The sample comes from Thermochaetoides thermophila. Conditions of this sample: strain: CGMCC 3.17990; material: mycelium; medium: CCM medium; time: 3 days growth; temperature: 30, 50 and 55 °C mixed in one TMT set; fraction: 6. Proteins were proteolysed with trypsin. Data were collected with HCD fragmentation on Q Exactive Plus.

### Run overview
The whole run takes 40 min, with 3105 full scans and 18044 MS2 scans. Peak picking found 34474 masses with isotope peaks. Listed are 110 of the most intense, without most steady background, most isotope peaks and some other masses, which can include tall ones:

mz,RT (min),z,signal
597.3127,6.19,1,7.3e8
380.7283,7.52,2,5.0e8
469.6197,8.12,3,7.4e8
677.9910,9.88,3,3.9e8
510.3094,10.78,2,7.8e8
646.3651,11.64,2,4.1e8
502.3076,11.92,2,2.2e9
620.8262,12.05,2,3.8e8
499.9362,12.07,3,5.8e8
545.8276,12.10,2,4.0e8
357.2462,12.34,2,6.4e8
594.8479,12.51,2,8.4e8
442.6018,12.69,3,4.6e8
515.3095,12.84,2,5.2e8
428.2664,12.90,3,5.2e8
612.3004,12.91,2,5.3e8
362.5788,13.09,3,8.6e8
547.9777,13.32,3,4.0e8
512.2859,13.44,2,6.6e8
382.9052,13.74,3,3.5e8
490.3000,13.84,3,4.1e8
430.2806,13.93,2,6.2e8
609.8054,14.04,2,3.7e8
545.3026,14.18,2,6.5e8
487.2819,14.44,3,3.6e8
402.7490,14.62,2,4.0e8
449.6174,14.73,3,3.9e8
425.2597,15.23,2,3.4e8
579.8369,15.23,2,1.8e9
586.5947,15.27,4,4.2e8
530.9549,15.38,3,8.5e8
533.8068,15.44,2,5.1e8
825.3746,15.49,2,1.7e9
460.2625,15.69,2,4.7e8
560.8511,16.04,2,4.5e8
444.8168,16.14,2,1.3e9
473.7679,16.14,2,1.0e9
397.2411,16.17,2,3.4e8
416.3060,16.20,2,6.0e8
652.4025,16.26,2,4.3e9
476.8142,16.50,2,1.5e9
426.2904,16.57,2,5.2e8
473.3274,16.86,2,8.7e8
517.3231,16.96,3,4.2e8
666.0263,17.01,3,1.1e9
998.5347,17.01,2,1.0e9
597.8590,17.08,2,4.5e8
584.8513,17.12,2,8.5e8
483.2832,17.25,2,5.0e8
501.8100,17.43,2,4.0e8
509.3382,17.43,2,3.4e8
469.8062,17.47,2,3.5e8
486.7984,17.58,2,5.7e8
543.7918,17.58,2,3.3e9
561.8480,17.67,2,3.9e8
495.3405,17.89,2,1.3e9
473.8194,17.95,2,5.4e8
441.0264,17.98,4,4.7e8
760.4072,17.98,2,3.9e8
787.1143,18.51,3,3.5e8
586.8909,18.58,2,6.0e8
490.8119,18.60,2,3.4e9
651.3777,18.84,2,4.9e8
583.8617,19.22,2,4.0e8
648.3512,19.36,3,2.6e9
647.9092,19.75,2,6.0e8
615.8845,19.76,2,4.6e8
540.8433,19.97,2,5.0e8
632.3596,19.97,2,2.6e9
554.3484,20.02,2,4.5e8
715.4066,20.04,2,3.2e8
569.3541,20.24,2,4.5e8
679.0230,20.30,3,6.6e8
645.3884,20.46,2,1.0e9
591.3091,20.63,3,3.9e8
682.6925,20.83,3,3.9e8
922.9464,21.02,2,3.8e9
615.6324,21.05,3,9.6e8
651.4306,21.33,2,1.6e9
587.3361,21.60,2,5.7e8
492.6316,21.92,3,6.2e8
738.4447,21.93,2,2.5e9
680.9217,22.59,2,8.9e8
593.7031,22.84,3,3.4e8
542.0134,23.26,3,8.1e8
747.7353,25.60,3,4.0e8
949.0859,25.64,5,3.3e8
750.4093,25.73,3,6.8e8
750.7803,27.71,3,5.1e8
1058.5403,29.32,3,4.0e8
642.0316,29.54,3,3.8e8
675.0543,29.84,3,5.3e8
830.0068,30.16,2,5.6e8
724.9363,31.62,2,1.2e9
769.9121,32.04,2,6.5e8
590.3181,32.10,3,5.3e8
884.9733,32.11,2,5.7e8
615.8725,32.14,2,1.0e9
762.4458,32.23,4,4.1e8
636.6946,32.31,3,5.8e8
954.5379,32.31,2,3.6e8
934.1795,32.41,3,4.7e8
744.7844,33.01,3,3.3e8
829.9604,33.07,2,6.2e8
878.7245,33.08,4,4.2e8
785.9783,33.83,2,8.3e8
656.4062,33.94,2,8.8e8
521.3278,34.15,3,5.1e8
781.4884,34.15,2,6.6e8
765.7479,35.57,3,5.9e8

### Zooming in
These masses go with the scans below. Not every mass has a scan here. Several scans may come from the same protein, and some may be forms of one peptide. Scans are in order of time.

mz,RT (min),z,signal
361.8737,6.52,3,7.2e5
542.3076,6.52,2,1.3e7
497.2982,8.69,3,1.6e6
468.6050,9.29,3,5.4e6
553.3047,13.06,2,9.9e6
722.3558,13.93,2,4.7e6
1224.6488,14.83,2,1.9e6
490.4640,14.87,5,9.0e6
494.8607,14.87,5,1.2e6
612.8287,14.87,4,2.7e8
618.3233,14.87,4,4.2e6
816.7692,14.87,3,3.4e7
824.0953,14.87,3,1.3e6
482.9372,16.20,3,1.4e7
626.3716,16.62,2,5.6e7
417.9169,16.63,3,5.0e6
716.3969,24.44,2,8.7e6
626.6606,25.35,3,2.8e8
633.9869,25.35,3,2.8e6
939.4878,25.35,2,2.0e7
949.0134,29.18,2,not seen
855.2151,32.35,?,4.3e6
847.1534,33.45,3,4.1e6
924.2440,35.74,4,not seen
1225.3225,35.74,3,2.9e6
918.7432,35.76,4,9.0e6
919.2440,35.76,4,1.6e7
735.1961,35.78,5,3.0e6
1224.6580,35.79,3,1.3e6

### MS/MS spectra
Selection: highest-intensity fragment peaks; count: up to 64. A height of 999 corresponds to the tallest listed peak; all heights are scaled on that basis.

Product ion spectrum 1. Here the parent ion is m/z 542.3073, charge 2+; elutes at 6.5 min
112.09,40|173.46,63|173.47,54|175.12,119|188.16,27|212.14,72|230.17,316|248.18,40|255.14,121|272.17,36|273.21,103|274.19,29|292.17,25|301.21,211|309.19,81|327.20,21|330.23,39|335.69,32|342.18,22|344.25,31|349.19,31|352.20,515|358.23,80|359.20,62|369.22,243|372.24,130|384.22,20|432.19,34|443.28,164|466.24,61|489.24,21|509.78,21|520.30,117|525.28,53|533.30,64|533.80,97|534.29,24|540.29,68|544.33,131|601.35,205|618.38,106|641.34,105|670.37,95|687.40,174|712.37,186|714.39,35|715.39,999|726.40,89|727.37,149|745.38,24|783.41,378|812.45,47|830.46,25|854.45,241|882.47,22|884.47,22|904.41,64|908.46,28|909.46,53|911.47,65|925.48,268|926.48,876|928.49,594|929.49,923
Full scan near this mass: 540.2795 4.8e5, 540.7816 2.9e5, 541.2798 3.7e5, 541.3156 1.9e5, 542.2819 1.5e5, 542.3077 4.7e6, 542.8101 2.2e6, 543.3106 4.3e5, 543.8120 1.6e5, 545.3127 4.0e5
Top candidate: (tmt)-AAATGNPPR
P(correct): 0.99
Competing matches: n/a
Marked peaks: 112.09 [immonium R-NH3], 175.12 [y1], 230.17 [tag ion], 255.14 [y2-NH3], 272.17 [y2], 273.21 [a1], 301.21 [b1], 344.25 [a2], 352.20 [y3-NH3], 369.22 [y3], 372.24 [b2], 443.28 [b3], 466.24 [y4-NH3], 533.30 [prec-H2O++], 533.80 [prec-NH3++], 540.29 [y5], 544.33 [b4], 601.35 [b5], 641.34 [y6], 687.40 [a6], 712.37 [y7], 715.39 [b6], 783.41 [y8], 812.45 [b7]

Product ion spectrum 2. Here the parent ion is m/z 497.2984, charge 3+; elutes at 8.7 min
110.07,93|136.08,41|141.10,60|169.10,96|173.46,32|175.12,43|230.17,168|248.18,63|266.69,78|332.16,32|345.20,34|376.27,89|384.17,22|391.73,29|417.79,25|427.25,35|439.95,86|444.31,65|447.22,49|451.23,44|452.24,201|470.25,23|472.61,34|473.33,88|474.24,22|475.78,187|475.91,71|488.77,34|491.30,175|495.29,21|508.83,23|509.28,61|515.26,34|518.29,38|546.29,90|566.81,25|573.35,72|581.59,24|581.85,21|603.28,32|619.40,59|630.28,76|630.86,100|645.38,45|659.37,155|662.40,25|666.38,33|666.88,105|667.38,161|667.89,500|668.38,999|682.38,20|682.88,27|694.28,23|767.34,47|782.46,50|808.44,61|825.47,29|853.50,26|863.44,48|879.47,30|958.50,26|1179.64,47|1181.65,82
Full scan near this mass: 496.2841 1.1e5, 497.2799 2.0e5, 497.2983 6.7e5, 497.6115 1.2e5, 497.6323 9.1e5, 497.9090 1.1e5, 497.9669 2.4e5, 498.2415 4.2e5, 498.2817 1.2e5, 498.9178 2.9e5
Top candidate: (tmt)-DEEGK(tmt)PK(tmt)
P(correct): 0.90
Competing matches: n/a
Marked peaks: 230.17 [tag ion], 345.20 [b1], 376.27 [y1], 444.31 [y4++], 473.33 [y2], 474.24 [b2], 508.83 [y5++], 509.28 [b5++], 573.35 [y6++], 603.28 [b3]

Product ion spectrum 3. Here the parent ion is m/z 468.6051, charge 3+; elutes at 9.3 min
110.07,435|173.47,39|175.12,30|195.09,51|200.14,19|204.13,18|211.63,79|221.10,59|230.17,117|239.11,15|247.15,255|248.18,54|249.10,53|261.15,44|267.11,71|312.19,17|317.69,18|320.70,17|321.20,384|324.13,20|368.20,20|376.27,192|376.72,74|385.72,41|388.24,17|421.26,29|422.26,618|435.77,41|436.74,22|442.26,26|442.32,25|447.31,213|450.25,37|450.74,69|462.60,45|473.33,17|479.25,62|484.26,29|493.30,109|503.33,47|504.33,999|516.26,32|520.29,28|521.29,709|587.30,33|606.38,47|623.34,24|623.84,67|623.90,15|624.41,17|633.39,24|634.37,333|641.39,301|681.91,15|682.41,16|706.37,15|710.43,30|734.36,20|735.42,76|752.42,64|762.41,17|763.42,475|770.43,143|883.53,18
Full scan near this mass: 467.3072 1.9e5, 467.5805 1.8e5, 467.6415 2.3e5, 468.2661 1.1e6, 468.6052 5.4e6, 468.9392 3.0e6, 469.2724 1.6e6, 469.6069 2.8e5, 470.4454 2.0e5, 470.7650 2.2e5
Top candidate: none found

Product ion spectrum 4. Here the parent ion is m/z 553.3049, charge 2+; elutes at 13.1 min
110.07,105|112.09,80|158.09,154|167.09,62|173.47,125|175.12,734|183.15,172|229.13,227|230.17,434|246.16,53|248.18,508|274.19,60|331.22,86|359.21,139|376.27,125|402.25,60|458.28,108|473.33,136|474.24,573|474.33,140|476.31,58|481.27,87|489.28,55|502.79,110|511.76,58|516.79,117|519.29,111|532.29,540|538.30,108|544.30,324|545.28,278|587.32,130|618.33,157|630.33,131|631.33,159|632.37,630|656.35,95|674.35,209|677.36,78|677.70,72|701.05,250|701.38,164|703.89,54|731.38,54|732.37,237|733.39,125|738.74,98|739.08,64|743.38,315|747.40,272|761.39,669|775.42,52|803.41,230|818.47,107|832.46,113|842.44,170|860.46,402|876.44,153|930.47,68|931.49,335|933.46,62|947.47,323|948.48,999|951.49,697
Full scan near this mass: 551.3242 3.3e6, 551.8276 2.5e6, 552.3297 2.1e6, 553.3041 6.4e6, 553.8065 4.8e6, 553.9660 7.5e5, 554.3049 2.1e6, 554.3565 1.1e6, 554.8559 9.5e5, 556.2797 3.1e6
Top candidate: (tmt)-EDLSSVAR
P(correct): 0.99
Competing matches: n/a
Marked peaks: 112.09 [immonium R-NH3], 158.09 [y1-NH3], 175.12 [y1], 229.13 [y2-NH3], 230.17 [tag ion], 246.16 [y2], 331.22 [a1], 359.21 [b1], 474.24 [b2], 519.29 [y5], 544.30 [prec-H2O++], 587.32 [b3], 632.37 [y6], 656.35 [b4-H2O], 674.35 [b4], 743.38 [b5-H2O], 747.40 [y7], 761.39 [b5], 832.46 [a6], 842.44 [b6-H2O], 860.46 [b6], 931.49 [b7]

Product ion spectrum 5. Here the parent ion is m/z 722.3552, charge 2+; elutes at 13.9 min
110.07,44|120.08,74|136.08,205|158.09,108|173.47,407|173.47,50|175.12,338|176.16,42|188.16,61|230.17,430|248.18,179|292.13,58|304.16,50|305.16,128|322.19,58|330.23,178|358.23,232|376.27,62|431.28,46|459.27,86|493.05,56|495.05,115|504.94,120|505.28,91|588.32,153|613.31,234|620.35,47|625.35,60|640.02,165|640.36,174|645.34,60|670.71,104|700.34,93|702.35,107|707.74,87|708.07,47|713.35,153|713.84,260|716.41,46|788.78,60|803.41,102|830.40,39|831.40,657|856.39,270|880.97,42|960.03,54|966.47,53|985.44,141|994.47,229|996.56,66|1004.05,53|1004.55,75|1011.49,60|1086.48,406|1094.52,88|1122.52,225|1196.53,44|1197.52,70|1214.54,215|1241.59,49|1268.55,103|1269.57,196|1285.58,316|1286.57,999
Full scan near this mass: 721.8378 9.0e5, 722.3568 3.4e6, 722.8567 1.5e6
Top candidate: (tmt)-QTEGGEYQFR
P(correct): 0.99
Competing matches: n/a
Marked peaks: 120.08 [immonium F], 136.08 [immonium Y], 158.09 [y1-NH3], 175.12 [y1], 230.17 [tag ion], 292.13 [int YQ], 305.16 [y2-NH3], 322.19 [y2], 330.23 [a1], 358.23 [b1], 431.28 [a2], 459.27 [b2], 588.32 [b3], 613.31 [y4], 645.34 [b4], 702.35 [b5], 713.35 [prec-H2O++], 713.84 [prec-NH3++], 803.41 [a6], 831.40 [b6], 856.39 [y7], 966.47 [a7], 985.44 [y8], 994.47 [b7], 1086.48 [y9], 1094.52 [a8], 1122.52 [b8]

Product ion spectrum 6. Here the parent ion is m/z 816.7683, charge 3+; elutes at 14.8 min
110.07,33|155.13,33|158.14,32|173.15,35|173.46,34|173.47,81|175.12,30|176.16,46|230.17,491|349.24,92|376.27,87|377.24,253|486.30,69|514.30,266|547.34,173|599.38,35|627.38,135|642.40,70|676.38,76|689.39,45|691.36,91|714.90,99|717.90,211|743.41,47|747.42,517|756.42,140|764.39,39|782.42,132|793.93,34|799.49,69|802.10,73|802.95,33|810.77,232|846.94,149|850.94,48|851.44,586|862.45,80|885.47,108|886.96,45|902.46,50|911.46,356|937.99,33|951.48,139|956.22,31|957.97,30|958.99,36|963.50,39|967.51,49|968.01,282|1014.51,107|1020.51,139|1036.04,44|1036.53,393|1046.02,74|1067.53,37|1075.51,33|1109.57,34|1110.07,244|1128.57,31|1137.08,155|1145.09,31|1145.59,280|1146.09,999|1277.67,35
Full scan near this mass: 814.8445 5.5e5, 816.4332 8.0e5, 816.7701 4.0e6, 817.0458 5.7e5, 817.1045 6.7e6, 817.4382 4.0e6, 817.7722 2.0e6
Top candidate: (tmt)-FHIEEEGK(tmt)GTDAEGNK(tmt)
P(correct): 0.99
Competing matches: n/a
Marked peaks: 110.07 [immonium H], 230.17 [tag ion], 349.24 [a1], 376.27 [y1], 377.24 [b1], 486.30 [a2], 514.30 [b2], 547.34 [y3], 599.38 [a3], 627.38 [b3], 676.38 [y4], 689.39 [y9++], 691.36 [y15+++], 714.90 [b8++], 717.90 [y10++], 743.41 [b9++], 747.42 [y5], 756.42 [b4], 782.42 [y11++], 793.93 [b10++], 810.77 [prec-H2O+++], 846.94 [y12++], 851.44 [b11++], 862.45 [y6], 885.47 [b5], 886.96 [b12++], 902.46 [y13-H2O++], 911.46 [y13++], 951.48 [b13++], 963.50 [y7], 968.01 [y14++], 1014.51 [b6], 1020.51 [y8], 1036.53 [y15++]

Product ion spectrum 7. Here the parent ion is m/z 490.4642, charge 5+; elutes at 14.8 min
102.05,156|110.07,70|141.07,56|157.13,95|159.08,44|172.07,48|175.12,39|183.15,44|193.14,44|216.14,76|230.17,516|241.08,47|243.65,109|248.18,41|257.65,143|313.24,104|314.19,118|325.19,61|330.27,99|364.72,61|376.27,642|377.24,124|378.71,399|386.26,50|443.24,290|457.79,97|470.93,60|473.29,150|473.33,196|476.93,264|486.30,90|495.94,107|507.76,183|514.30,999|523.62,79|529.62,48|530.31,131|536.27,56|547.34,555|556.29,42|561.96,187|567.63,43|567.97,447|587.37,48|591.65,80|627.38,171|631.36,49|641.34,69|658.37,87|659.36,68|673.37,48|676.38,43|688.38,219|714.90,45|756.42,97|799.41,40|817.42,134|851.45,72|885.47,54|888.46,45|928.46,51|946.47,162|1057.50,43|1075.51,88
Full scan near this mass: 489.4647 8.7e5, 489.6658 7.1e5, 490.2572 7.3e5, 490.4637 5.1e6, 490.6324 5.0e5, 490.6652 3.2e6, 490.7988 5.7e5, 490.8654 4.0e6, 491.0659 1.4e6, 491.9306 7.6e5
The same neutral mass as scan 6, at another charge and at about the same time. Shared peaks include scan 6's b3, b4, b5, b8++, b11++, y1, y3 and y4.
Top candidate: (tmt)-FHIEEEGK(tmt)GTDAEGNK(tmt)
P(correct): 0.99
Competing matches: n/a
Marked peaks: 102.05 [immonium E], 110.07 [immonium H], 141.07 [int GT-H2O], 159.08 [int GT], 172.07 [int GN], 230.17 [tag ion], 257.65 [b2++], 314.19 [b3++], 376.27 [y1], 377.24 [b1], 378.71 [b4++], 443.24 [b5++], 473.29 [y2-NH3], 476.93 [b8+++], 486.30 [a2], 495.94 [b9+++], 507.76 [b6++], 514.30 [b2], 529.62 [b10+++], 530.31 [y3-NH3], 536.27 [b7++], 547.34 [y3], 567.97 [b11+++], 591.65 [b12+++], 627.38 [b3], 631.36 [int K(tmt)GTD], 658.37 [y4-H2O], 659.36 [y4-NH3], 673.37 [int EEGK(tmt)], 676.38 [y4], 714.90 [b8++], 756.42 [b4], 851.45 [b11++], 885.47 [b5], 946.47 [y7-NH3]

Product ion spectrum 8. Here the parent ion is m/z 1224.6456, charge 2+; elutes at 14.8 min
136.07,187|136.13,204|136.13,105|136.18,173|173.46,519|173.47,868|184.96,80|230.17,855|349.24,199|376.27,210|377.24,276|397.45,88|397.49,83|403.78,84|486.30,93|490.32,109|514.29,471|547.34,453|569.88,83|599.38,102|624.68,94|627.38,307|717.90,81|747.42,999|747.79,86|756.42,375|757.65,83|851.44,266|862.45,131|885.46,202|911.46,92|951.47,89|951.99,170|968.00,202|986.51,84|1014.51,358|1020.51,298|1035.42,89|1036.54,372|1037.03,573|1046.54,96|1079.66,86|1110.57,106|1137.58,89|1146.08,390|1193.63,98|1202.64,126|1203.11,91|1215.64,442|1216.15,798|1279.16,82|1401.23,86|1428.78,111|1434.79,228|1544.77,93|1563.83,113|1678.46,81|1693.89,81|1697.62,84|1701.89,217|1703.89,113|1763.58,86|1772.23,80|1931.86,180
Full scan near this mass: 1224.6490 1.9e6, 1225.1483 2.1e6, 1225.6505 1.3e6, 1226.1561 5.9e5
Same neutral mass as scan 6, in a different charge state and at about the same time. Shared peaks include that scan's y3, y5, y6, y8, y10++, y13++, y14++ and y15++.
Top candidate: (tmt)-FHIEEEGK(tmt)GTDAEGNK(tmt)
P(correct): 0.99
Competing matches: n/a
Marked peaks: 230.17 [tag ion], 349.24 [a1], 376.27 [y1], 377.24 [b1], 486.30 [a2], 490.32 [y2], 514.29 [b2], 547.34 [y3], 599.38 [a3], 627.38 [b3], 717.90 [y10++], 747.42 [y5], 756.42 [b4], 851.44 [b11++], 862.45 [y6], 885.46 [b5], 911.46 [y13++], 951.47 [b13++], 968.00 [y14++], 986.51 [a6], 1014.51 [b6], 1020.51 [y8], 1036.54 [y15++], 1037.03 [y15++ 13C], 1215.64 [prec-H2O++], 1216.15 [prec-NH3++], 1428.78 [b8], 1434.79 [y10], 1563.83 [y11], 1701.89 [b11]

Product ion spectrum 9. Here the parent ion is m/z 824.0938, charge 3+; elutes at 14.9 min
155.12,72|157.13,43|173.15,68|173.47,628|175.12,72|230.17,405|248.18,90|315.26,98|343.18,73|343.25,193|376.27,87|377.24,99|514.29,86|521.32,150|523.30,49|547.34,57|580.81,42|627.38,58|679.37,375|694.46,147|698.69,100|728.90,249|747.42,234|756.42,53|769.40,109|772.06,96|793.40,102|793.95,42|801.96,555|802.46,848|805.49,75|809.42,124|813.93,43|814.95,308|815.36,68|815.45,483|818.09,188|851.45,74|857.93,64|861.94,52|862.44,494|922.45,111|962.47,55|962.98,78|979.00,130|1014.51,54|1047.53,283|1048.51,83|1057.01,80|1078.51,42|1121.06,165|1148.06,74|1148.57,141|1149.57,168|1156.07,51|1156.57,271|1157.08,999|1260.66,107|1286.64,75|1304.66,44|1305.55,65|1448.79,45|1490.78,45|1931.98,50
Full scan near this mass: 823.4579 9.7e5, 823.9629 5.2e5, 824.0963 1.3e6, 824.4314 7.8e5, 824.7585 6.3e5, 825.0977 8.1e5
Top candidate: not identified

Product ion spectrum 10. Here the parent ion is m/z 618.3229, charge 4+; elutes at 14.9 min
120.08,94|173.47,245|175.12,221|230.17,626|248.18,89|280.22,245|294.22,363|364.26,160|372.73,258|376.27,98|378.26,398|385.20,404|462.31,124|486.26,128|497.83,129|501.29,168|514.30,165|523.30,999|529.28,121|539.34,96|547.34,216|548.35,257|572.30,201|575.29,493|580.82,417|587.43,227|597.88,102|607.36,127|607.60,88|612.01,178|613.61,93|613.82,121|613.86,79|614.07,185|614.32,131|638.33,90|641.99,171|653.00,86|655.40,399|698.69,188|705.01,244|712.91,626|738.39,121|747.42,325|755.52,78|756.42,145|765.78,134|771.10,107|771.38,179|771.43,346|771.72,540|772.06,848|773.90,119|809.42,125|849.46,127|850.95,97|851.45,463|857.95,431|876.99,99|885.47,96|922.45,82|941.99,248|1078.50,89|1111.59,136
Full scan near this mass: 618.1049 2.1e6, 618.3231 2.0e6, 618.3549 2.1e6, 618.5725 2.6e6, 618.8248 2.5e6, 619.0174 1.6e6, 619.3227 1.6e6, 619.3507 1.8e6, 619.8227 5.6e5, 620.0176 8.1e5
Relative to scan 7, the neutral mass is about 21.98 Da heavier. The peaks in common include that scan's b2, b4, b5, b11++, y1 and y3.
Top candidate: (tmt)-FHIEEEGK(tmt)GTDAEGNK(tmt) and a sodium ion in place of a proton (+21.982 Da), position not fixed by the fragments
P(correct): 0.90
Competing matches: n/a
Marked peaks: 120.08 [immonium F], 230.17 [tag ion], 376.27 [y1], 385.20 [y5++], 486.26 [y10+++], 514.30 [b2], 529.28 [y11+++], 547.34 [y3], 572.30 [y12+++], 613.82 [prec-H2O++++], 614.07 [prec-NH3++++], 614.32 [prec-NH3++++ 13C], 641.99 [b13+++], 653.00 [y14+++], 698.69 [y15+++], 756.42 [b4], 851.45 [b11++], 885.47 [b5], 922.45 [y13++]

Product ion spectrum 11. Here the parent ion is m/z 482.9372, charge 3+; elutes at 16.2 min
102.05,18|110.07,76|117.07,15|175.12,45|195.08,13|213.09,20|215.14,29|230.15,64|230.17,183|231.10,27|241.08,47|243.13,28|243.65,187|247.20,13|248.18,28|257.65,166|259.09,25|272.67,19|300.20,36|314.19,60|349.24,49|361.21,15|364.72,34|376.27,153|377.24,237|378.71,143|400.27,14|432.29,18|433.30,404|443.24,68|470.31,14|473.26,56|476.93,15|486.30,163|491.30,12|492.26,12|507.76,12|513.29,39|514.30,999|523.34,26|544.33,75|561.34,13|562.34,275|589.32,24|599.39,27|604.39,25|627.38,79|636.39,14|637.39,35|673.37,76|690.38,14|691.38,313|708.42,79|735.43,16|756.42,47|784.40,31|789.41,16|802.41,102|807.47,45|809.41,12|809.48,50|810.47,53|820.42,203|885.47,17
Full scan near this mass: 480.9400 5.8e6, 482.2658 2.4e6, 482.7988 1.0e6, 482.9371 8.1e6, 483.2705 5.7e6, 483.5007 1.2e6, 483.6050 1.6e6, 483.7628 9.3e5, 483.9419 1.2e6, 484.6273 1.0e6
Relative to scan 8, this peptide measures about 1001.49 Da lighter. Shared peaks include that scan's b1, b2, b3, b4, b5 and y1. Shifted by that mass: scan 8's y10 to 433.30 (y2 here), y11 to 562.34 (y3 here).
Top candidate: (tmt)-FHIEEEGK(tmt)
P(correct): 0.99
Competing matches: n/a
Marked peaks: 102.05 [immonium E], 110.07 [immonium H], 215.14 [int IE-CO], 230.17 [tag ion], 231.10 [int EE-CO], 241.08 [int EE-H2O], 243.13 [int IE], 257.65 [b2++], 259.09 [int EE], 272.67 [y3-H2O++], 314.19 [b3++], 349.24 [a1], 376.27 [y1], 377.24 [b1], 378.71 [b4++], 433.30 [y2], 443.24 [b5++], 476.93 [prec-H2O+++], 486.30 [a2], 507.76 [b6++], 514.30 [b2], 544.33 [y3-H2O], 562.34 [y3], 599.39 [a3], 627.38 [b3], 673.37 [y4-H2O], 691.38 [y4], 756.42 [b4], 802.41 [y5-H2O], 820.42 [y5], 885.47 [b5]

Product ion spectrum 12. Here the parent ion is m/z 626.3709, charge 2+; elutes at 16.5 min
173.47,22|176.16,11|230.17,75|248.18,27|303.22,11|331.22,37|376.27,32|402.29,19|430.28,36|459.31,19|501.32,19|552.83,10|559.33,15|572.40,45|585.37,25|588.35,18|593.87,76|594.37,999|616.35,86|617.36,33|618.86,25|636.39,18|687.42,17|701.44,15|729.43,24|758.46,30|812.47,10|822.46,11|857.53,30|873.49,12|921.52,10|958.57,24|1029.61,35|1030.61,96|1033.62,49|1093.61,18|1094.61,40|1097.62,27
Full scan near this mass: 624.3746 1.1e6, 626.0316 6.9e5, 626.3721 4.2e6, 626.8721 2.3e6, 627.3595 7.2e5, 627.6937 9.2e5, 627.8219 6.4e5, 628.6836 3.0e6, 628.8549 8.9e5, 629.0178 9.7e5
Top candidate: (tmt)-TVADLM(ox)K(tmt)
P(correct): 0.99
Competing matches: n/a
Marked peaks: 230.17 [tag ion], 303.22 [a1], 331.22 [b1], 376.27 [y1], 402.29 [a2], 430.28 [b2], 459.31 [y2-CH4SO], 501.32 [b3], 572.40 [y3-CH4SO], 588.35 [a4], 594.37 [prec-CH4SO++], 616.35 [b4], 617.36 [prec-H2O++], 636.39 [y3], 687.42 [y4-CH4SO], 701.44 [a5], 729.43 [b5], 758.46 [y5-CH4SO], 812.47 [b6-CH4SO], 822.46 [y5], 857.53 [y6-CH4SO], 921.52 [y6]

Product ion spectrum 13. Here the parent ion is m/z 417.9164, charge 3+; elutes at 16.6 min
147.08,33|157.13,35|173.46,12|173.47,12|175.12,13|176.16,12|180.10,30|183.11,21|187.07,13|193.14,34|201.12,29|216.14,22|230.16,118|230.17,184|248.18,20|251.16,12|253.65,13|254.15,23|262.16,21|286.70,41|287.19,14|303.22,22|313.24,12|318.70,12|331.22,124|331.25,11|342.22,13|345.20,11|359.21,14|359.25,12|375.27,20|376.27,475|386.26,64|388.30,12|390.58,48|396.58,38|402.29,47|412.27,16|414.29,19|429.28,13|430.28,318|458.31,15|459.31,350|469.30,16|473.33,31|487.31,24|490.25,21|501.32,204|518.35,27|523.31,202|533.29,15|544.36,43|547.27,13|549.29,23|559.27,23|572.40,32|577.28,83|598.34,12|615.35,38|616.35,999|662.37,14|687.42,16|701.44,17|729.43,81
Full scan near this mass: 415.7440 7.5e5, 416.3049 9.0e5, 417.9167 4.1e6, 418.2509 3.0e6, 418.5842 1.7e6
Same neutral mass as scan 12, in a different charge state and at about the same time. Shared peaks include that scan's b1, b2, b3, b4, b5 and y1.
Top candidate: (tmt)-TVADLM(ox)K(tmt)
P(correct): 0.99
Competing matches: n/a
Marked peaks: 187.07 [int AD], 230.16 [y2-CH4SO++], 230.17 [tag ion], 253.65 [y2-NH3++], 262.16 [y2++], 286.70 [y3-CH4SO++], 303.22 [a1], 318.70 [y3++], 331.22 [b1], 359.25 [y1-NH3], 376.27 [y1], 396.58 [prec-CH4SO+++], 402.29 [a2], 412.27 [b2-H2O], 430.28 [b2], 459.31 [y2-CH4SO], 473.33 [a3], 501.32 [b3], 523.31 [y2], 572.40 [y3-CH4SO], 598.34 [b4-H2O], 616.35 [b4], 687.42 [y4-CH4SO], 701.44 [a5], 729.43 [b5]

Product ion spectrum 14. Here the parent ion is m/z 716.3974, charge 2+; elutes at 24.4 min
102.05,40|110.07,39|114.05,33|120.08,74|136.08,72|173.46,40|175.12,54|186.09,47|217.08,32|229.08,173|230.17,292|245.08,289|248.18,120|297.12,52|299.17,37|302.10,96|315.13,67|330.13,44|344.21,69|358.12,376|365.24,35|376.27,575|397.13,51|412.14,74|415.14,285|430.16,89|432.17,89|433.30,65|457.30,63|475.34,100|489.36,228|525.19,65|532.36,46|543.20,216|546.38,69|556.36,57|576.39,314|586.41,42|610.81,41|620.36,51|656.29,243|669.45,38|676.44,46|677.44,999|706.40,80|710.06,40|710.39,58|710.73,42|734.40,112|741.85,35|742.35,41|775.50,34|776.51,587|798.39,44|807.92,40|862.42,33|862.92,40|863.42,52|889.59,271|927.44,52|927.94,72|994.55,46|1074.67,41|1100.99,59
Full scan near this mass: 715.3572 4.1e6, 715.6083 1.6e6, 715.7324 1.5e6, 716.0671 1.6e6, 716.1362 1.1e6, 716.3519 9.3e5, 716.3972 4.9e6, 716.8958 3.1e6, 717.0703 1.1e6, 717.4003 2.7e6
Top candidate: (ac)-ADEGQLVTSIK(tmt)
P(correct): 0.99
Competing matches: n/a
Marked peaks: 102.05 [immonium E], 114.05 [b1], 186.09 [int GQ], 217.08 [int DE-CO], 229.08 [b2], 230.17 [tag ion], 245.08 [int DE], 297.12 [int EGQ-H2O], 299.17 [int GQL], 302.10 [int DEG], 315.13 [int EGQ], 330.13 [a3], 358.12 [b3], 376.27 [y1], 397.13 [b4-H2O], 415.14 [b4], 430.16 [int DEGQ], 489.36 [y2], 525.19 [b5-H2O], 543.20 [b5], 576.39 [y3], 656.29 [b6], 677.44 [y4], 776.51 [y5], 889.59 [y6], 1074.67 [y8]

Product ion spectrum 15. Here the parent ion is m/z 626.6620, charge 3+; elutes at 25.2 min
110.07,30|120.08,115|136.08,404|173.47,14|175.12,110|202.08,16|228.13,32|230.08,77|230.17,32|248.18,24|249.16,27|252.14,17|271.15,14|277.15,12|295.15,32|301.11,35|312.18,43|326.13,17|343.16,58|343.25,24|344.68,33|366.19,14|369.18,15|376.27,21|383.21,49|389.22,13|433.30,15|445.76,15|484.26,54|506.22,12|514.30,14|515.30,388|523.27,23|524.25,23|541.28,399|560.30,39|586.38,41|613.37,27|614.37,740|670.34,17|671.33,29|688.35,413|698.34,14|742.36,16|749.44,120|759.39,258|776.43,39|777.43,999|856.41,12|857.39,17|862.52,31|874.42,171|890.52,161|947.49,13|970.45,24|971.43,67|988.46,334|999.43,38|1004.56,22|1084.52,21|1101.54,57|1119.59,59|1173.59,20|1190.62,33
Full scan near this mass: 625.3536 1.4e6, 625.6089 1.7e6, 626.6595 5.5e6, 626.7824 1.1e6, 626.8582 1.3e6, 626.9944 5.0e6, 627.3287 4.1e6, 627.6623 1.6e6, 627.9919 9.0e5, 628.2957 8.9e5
Top candidate: (tmt)-LGDVYINDAFGTAHR
P(correct): 0.99
Competing matches: n/a
Marked peaks: 110.07 [immonium H], 120.08 [immonium F], 136.08 [immonium Y], 175.12 [y1], 202.08 [int ND-CO], 228.13 [int IN], 230.08 [int ND], 230.17 [tag ion], 249.16 [int YI-CO], 271.15 [y5++], 277.15 [int YI], 295.15 [y2-NH3], 301.11 [int NDA], 312.18 [y2], 343.16 [int IND], 343.25 [b1], 344.68 [y6++], 366.19 [y3-NH3], 383.21 [y3], 484.26 [y4], 515.30 [b3], 523.27 [y5-H2O], 524.25 [y5-NH3], 541.28 [y5], 586.38 [a4], 614.37 [b4], 670.34 [y6-H2O], 671.33 [y6-NH3], 688.35 [y6], 742.36 [y7-NH3], 749.44 [a5], 759.39 [y7], 777.43 [b5], 856.41 [y8-H2O], 857.39 [y8-NH3], 862.52 [a6], 874.42 [y8], 890.52 [b6], 970.45 [y9-H2O], 971.43 [y9-NH3], 988.46 [y9], 1004.56 [b7], 1084.52 [y10-NH3], 1101.54 [y10], 1119.59 [b8], 1173.59 [b9-NH3], 1190.62 [b9]

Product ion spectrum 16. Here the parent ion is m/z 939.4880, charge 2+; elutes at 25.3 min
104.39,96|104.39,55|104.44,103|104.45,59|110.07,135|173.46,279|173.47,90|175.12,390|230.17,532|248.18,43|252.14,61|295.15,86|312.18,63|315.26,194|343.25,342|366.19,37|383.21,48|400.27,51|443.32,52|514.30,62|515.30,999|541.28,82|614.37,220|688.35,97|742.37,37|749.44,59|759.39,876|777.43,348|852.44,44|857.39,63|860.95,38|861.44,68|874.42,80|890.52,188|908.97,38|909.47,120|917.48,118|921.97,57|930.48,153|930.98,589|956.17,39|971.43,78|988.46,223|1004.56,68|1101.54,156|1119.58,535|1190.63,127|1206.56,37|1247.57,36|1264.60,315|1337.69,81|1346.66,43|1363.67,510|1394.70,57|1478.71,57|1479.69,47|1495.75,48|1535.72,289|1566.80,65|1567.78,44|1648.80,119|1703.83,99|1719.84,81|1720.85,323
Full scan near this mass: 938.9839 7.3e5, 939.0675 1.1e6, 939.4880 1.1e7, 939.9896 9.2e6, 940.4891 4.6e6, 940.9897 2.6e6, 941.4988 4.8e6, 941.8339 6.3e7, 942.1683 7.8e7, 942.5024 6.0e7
Same neutral mass as scan 15, at another charge and at about the same time. Recurring here: scan 15's y2, y3, y5, y6, y7, y8, y9 and y10.
Top candidate: (tmt)-LGDVYINDAFGTAHR
P(correct): 0.99
Competing matches: n/a
Marked peaks: 110.07 [immonium H], 175.12 [y1], 230.17 [tag ion], 295.15 [y2-NH3], 312.18 [y2], 315.26 [a1], 343.25 [b1], 366.19 [y3-NH3], 383.21 [y3], 400.27 [b2], 515.30 [b3], 541.28 [y5], 614.37 [b4], 688.35 [y6], 742.37 [y7-NH3], 749.44 [a5], 759.39 [y7], 777.43 [b5], 852.44 [b14++], 857.39 [y8-NH3], 874.42 [y8], 890.52 [b6], 930.48 [prec-H2O++], 930.98 [prec-NH3++], 971.43 [y9-NH3], 988.46 [y9], 1004.56 [b7], 1101.54 [y10], 1119.58 [b8], 1190.63 [b9], 1247.57 [y11-NH3], 1264.60 [y11], 1337.69 [b10], 1346.66 [y12-NH3], 1363.67 [y12], 1478.71 [y13], 1495.75 [b12], 1535.72 [y14], 1566.80 [b13]

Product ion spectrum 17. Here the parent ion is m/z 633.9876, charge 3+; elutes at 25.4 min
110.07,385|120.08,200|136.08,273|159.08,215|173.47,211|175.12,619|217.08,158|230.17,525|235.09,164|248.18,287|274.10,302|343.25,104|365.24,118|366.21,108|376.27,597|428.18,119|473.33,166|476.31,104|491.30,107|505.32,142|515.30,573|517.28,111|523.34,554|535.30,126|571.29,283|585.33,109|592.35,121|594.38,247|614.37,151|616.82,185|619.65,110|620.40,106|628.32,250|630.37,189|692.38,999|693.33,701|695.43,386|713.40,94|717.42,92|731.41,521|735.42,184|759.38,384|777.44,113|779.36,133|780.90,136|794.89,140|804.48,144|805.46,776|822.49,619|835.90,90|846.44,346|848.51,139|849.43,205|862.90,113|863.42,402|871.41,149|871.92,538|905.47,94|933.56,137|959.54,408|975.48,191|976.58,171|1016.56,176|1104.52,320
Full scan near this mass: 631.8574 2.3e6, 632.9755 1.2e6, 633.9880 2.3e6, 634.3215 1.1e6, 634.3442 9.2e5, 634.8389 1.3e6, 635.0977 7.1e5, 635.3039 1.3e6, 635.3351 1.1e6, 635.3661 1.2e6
Top candidate: (tmt)-LGDVYINDAFGTAHR plus a sodium ion in place of a proton (+21.982 Da), site not determined
P(correct): 0.40
Competing matches: n/a
Marked peaks: 110.07 [immonium H], 120.08 [immonium F], 136.08 [immonium Y], 175.12 [y1], 230.17 [tag ion], 343.25 [b1], 515.30 [b3], 614.37 [b4], 628.32 [prec-NH3+++], 693.33 [y12++], 759.38 [y7], 777.44 [b5], 779.36 [y14++], 863.42 [b14++]

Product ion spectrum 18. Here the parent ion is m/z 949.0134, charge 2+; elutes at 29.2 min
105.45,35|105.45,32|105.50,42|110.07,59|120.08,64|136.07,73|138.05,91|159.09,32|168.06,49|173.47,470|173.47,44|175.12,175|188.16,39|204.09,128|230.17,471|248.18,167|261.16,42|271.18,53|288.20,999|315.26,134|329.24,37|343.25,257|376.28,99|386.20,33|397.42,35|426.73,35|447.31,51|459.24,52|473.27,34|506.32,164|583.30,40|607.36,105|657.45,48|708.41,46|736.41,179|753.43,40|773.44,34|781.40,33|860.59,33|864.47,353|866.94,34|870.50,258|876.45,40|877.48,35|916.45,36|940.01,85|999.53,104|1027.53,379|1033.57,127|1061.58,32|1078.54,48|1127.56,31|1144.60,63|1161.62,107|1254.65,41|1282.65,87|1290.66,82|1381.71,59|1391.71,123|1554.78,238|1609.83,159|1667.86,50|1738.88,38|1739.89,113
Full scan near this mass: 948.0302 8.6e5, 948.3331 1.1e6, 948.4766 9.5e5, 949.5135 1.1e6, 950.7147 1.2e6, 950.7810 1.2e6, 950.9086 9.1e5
Top candidate: (tmt)-LYTEQYPSAVLDLR
P(correct): 0.99
Competing matches: n/a
Marked peaks: 136.07 [immonium Y], 175.12 [y1], 230.17 [tag ion], 271.18 [y2-NH3], 288.20 [y2], 315.26 [a1], 343.25 [b1], 386.20 [y3-NH3], 506.32 [b2], 583.30 [int PSAVLD], 607.36 [b3], 708.41 [a4], 736.41 [b4], 773.44 [y7], 864.47 [b5], 870.50 [y8], 940.01 [prec-H2O++], 999.53 [a6], 1027.53 [b6], 1033.57 [y9], 1144.60 [y10-NH3], 1161.62 [y10], 1254.65 [a9], 1282.65 [b9], 1290.66 [y11], 1381.71 [b10], 1391.71 [y12], 1554.78 [y13], 1609.83 [b12]

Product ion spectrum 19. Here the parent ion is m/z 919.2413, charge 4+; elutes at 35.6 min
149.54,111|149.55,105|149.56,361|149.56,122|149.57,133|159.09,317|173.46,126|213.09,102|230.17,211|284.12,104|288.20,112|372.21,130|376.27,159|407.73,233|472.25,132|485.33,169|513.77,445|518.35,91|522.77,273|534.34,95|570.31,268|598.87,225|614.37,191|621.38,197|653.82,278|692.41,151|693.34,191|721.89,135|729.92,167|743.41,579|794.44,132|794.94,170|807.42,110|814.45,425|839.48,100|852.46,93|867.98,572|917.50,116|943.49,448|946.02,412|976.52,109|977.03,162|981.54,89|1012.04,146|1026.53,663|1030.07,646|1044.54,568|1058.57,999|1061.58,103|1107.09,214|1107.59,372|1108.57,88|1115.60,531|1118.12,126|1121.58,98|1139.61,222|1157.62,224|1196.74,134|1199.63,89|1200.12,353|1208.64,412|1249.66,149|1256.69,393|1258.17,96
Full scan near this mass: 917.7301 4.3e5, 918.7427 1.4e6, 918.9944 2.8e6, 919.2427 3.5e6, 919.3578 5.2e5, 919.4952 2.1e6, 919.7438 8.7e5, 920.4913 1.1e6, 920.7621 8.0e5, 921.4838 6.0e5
Top candidate: (tmt)-AAIEEAETIVWNGPAGVFEFDK(tmt)FASGTK(tmt) at M+2
P(correct): 0.98
Competing matches: n/a
Marked peaks: 159.09 [immonium W], 230.17 [tag ion], 376.27 [y1], 485.33 [b3], 534.34 [y3], 598.87 [y7++], 614.37 [b4], 621.38 [y4], 692.41 [y5], 729.92 [y9++], 743.41 [b5], 794.44 [y10++], 794.94 [y10++ 13C], 814.45 [b6], 839.48 [y6], 867.98 [y11++], 917.50 [y12++], 943.49 [b7], 946.02 [y13++], 981.54 [y14++], 1026.53 [b8-H2O], 1030.07 [y15++], 1044.54 [b8], 1058.57 [y16++], 1107.09 [y17-NH3++], 1107.59 [y17-NH3++ 13C], 1115.60 [y17++], 1139.61 [b9-H2O], 1157.62 [b9], 1196.74 [y7], 1199.63 [y18-H2O++], 1200.12 [y18-NH3++], 1208.64 [y18++], 1249.66 [y19-NH3++], 1256.69 [b10], 1258.17 [y19++]

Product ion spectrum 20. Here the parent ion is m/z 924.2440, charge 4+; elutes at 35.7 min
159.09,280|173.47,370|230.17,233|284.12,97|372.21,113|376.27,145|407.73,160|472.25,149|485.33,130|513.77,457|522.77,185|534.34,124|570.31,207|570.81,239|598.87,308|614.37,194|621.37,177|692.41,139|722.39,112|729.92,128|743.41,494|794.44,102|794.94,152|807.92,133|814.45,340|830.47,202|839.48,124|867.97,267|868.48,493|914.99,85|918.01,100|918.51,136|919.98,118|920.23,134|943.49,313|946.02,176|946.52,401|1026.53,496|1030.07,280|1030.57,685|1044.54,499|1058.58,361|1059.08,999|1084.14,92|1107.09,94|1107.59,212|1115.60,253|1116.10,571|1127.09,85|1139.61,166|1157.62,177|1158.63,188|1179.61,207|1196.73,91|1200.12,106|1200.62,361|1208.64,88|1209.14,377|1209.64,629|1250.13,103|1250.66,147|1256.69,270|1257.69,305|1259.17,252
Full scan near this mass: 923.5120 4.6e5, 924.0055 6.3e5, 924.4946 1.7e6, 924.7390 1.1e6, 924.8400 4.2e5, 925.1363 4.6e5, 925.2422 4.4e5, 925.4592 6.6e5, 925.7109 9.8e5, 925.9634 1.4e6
Top candidate: no confident match

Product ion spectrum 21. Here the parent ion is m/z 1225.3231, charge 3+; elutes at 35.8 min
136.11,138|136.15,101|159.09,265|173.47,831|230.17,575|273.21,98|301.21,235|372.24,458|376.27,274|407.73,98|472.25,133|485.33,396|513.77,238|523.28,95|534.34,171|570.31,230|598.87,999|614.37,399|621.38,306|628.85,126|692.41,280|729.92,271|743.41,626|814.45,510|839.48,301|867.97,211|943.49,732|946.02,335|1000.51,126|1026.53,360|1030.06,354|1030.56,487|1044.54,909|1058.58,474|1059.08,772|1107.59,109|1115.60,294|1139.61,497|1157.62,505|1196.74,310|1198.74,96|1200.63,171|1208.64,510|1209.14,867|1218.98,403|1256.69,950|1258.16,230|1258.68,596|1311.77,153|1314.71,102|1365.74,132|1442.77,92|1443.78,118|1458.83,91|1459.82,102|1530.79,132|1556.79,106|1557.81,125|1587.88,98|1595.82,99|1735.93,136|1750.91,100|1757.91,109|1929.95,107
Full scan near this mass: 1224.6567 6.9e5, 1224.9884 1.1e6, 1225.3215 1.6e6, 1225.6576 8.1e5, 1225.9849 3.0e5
Top candidate: (tmt)-AAIEEAETIVWNGPAGVFEFDK(tmt)FASGTK(tmt) at M+2
P(correct): 0.98
Competing matches: n/a
Marked peaks: 159.09 [immonium W], 230.17 [tag ion], 273.21 [a1], 301.21 [b1], 372.24 [b2], 376.27 [y1], 485.33 [b3], 534.34 [y3], 598.87 [y7++], 614.37 [b4], 621.38 [y4], 692.41 [y5], 729.92 [y9++], 743.41 [b5], 814.45 [b6], 839.48 [y6], 867.97 [y11++], 943.49 [b7], 946.02 [y13++], 1026.53 [b8-H2O], 1030.06 [y15++], 1030.56 [y15++ 13C], 1044.54 [b8], 1058.58 [y16++], 1059.08 [y16++ 13C], 1115.60 [y17++], 1139.61 [b9-H2O], 1157.62 [b9], 1196.74 [y7], 1208.64 [y18++], 1209.14 [y18++ 13C], 1218.98 [prec-NH3+++], 1256.69 [b10], 1258.16 [y19++], 1311.77 [y8], 1314.71 [y20++], 1442.77 [b11], 1443.78 [b11 13C], 1458.83 [y9], 1459.82 [y9 13C], 1587.88 [y10], 1595.82 [b13-H2O]

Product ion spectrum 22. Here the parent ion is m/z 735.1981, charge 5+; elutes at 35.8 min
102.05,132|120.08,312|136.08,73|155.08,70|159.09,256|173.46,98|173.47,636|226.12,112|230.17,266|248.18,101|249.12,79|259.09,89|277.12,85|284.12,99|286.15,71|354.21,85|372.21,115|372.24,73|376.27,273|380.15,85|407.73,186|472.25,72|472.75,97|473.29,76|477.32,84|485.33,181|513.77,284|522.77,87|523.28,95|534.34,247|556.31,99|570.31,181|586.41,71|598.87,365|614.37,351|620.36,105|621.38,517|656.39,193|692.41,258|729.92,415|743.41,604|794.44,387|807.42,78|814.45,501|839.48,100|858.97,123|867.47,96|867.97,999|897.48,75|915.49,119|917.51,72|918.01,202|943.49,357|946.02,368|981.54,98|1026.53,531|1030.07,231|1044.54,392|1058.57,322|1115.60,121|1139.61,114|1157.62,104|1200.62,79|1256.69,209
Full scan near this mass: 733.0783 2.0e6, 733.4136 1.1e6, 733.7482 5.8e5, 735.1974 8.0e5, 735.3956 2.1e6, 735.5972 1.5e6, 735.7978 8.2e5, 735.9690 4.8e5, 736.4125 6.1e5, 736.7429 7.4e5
Top candidate: (tmt)-AAIEEAETIVWNGPAGVFEFDK(tmt)FASGTK(tmt)
P(correct): 0.99
Competing matches: n/a
Marked peaks: 102.05 [immonium E], 120.08 [immonium F], 155.08 [int GP], 159.09 [immonium W], 226.12 [int GPA], 230.17 [tag ion], 249.12 [int FE-CO], 259.09 [int EE], 277.12 [int FE], 286.15 [int VW], 372.24 [b2], 376.27 [y1], 473.29 [int DK(tmt)], 477.32 [y2], 485.33 [b3], 534.34 [y3], 598.87 [y7++], 614.37 [b4], 620.36 [int FDK(tmt)], 621.38 [y4], 656.39 [y8++], 692.41 [y5], 729.92 [y9++], 743.41 [b5], 794.44 [y10++], 814.45 [b6], 839.48 [y6], 858.97 [y11-H2O++], 867.97 [y11++], 915.49 [a7], 917.51 [y12++], 943.49 [b7], 946.02 [y13++], 981.54 [y14++], 1026.53 [b8-H2O], 1030.07 [y15++], 1044.54 [b8], 1058.57 [y16++], 1115.60 [y17++], 1139.61 [b9-H2O], 1157.62 [b9], 1256.69 [b10]

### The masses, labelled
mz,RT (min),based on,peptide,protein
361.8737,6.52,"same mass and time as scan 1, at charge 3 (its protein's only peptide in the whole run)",(tmt)-AAATGNPPR,Zinc finger domain-containing protein (G0S2R6) (rests on one peptide)
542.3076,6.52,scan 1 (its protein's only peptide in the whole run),(tmt)-AAATGNPPR,Zinc finger domain-containing protein (G0S2R6) (rests on one peptide)
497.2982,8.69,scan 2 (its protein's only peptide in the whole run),(tmt)-DEEGK(tmt)PK(tmt),VWFA domain-containing protein (G0S993) (rests on one peptide)
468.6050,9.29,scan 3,unlabelled,-
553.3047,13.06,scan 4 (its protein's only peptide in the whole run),(tmt)-EDLSSVAR,Nudix hydrolase domain-containing protein (G0SFJ3) (rests on one peptide)
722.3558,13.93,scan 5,(tmt)-QTEGGEYQFR,Uncharacterized protein (G0SB01)
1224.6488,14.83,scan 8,(tmt)-FHIEEEGK(tmt)GTDAEGNK(tmt),Phosphoglycerate kinase (G0S7X8)
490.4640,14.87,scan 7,(tmt)-FHIEEEGK(tmt)GTDAEGNK(tmt),Phosphoglycerate kinase (G0S7X8)
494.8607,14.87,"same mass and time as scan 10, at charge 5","(tmt)-FHIEEEGK(tmt)GTDAEGNK(tmt) plus a sodium ion in place of a proton (+21.982 Da), site not determined",Phosphoglycerate kinase (G0S7X8)
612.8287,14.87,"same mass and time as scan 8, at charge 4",(tmt)-FHIEEEGK(tmt)GTDAEGNK(tmt),Phosphoglycerate kinase (G0S7X8)
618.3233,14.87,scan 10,(tmt)-FHIEEEGK(tmt)GTDAEGNK(tmt) with a sodium ion in place of a proton (+21.982 Da) (unlocalised),Phosphoglycerate kinase (G0S7X8)
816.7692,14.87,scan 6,(tmt)-FHIEEEGK(tmt)GTDAEGNK(tmt),Phosphoglycerate kinase (G0S7X8)
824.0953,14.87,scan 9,unlabelled,-
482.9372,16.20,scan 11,(tmt)-FHIEEEGK(tmt),Phosphoglycerate kinase (G0S7X8)
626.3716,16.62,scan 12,(tmt)-TVADLM(ox)K(tmt),Phosphoglycerate kinase (G0S7X8)
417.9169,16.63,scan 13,(tmt)-TVADLM(ox)K(tmt),Phosphoglycerate kinase (G0S7X8)
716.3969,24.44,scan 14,(ac)-ADEGQLVTSIK(tmt),Uncharacterized protein (G0SB01)
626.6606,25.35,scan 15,(tmt)-LGDVYINDAFGTAHR,Phosphoglycerate kinase (G0S7X8)
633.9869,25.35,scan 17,(tmt)-LGDVYINDAFGTAHR with a sodium ion in place of a proton (+21.982 Da) (unlocalised) (only a guess),"Phosphoglycerate kinase (G0S7X8), if the peptide is right"
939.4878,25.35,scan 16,(tmt)-LGDVYINDAFGTAHR,Phosphoglycerate kinase (G0S7X8)
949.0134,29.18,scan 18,(tmt)-LYTEQYPSAVLDLR,Uncharacterized protein (G0SB01)
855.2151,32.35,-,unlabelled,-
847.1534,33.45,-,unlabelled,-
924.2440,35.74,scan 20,unlabelled,-
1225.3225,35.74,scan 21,(tmt)-AAIEEAETIVWNGPAGVFEFDK(tmt)FASGTK(tmt) at M+2,Phosphoglycerate kinase (G0S7X8)
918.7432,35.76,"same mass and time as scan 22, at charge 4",(tmt)-AAIEEAETIVWNGPAGVFEFDK(tmt)FASGTK(tmt),Phosphoglycerate kinase (G0S7X8)
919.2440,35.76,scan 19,(tmt)-AAIEEAETIVWNGPAGVFEFDK(tmt)FASGTK(tmt) at M+2,Phosphoglycerate kinase (G0S7X8)
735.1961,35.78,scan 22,(tmt)-AAIEEAETIVWNGPAGVFEFDK(tmt)FASGTK(tmt),Phosphoglycerate kinase (G0S7X8)
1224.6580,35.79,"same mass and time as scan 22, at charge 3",(tmt)-AAIEEAETIVWNGPAGVFEFDK(tmt)FASGTK(tmt),Phosphoglycerate kinase (G0S7X8)

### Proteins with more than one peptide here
- Scans 5, 14 and 18: 3 peptides of Uncharacterized protein (CTHT_0048400, G0SB01, Chaetomium thermophilum). These scans cover residues 2-12, 87-100 and 370-379 of its 427 residues.
- Scans 6, 7, 8, 10, 11, 12, 13, 15, 16, 19, 21 and 22: 5 peptides of Phosphoglycerate kinase (CTHT_0037370, G0S7X8, Chaetomium thermophilum). These scans cover residues 124-139, 157-171, 265-271 and 326-353 of its 418 residues. Scan 17 may belong here too.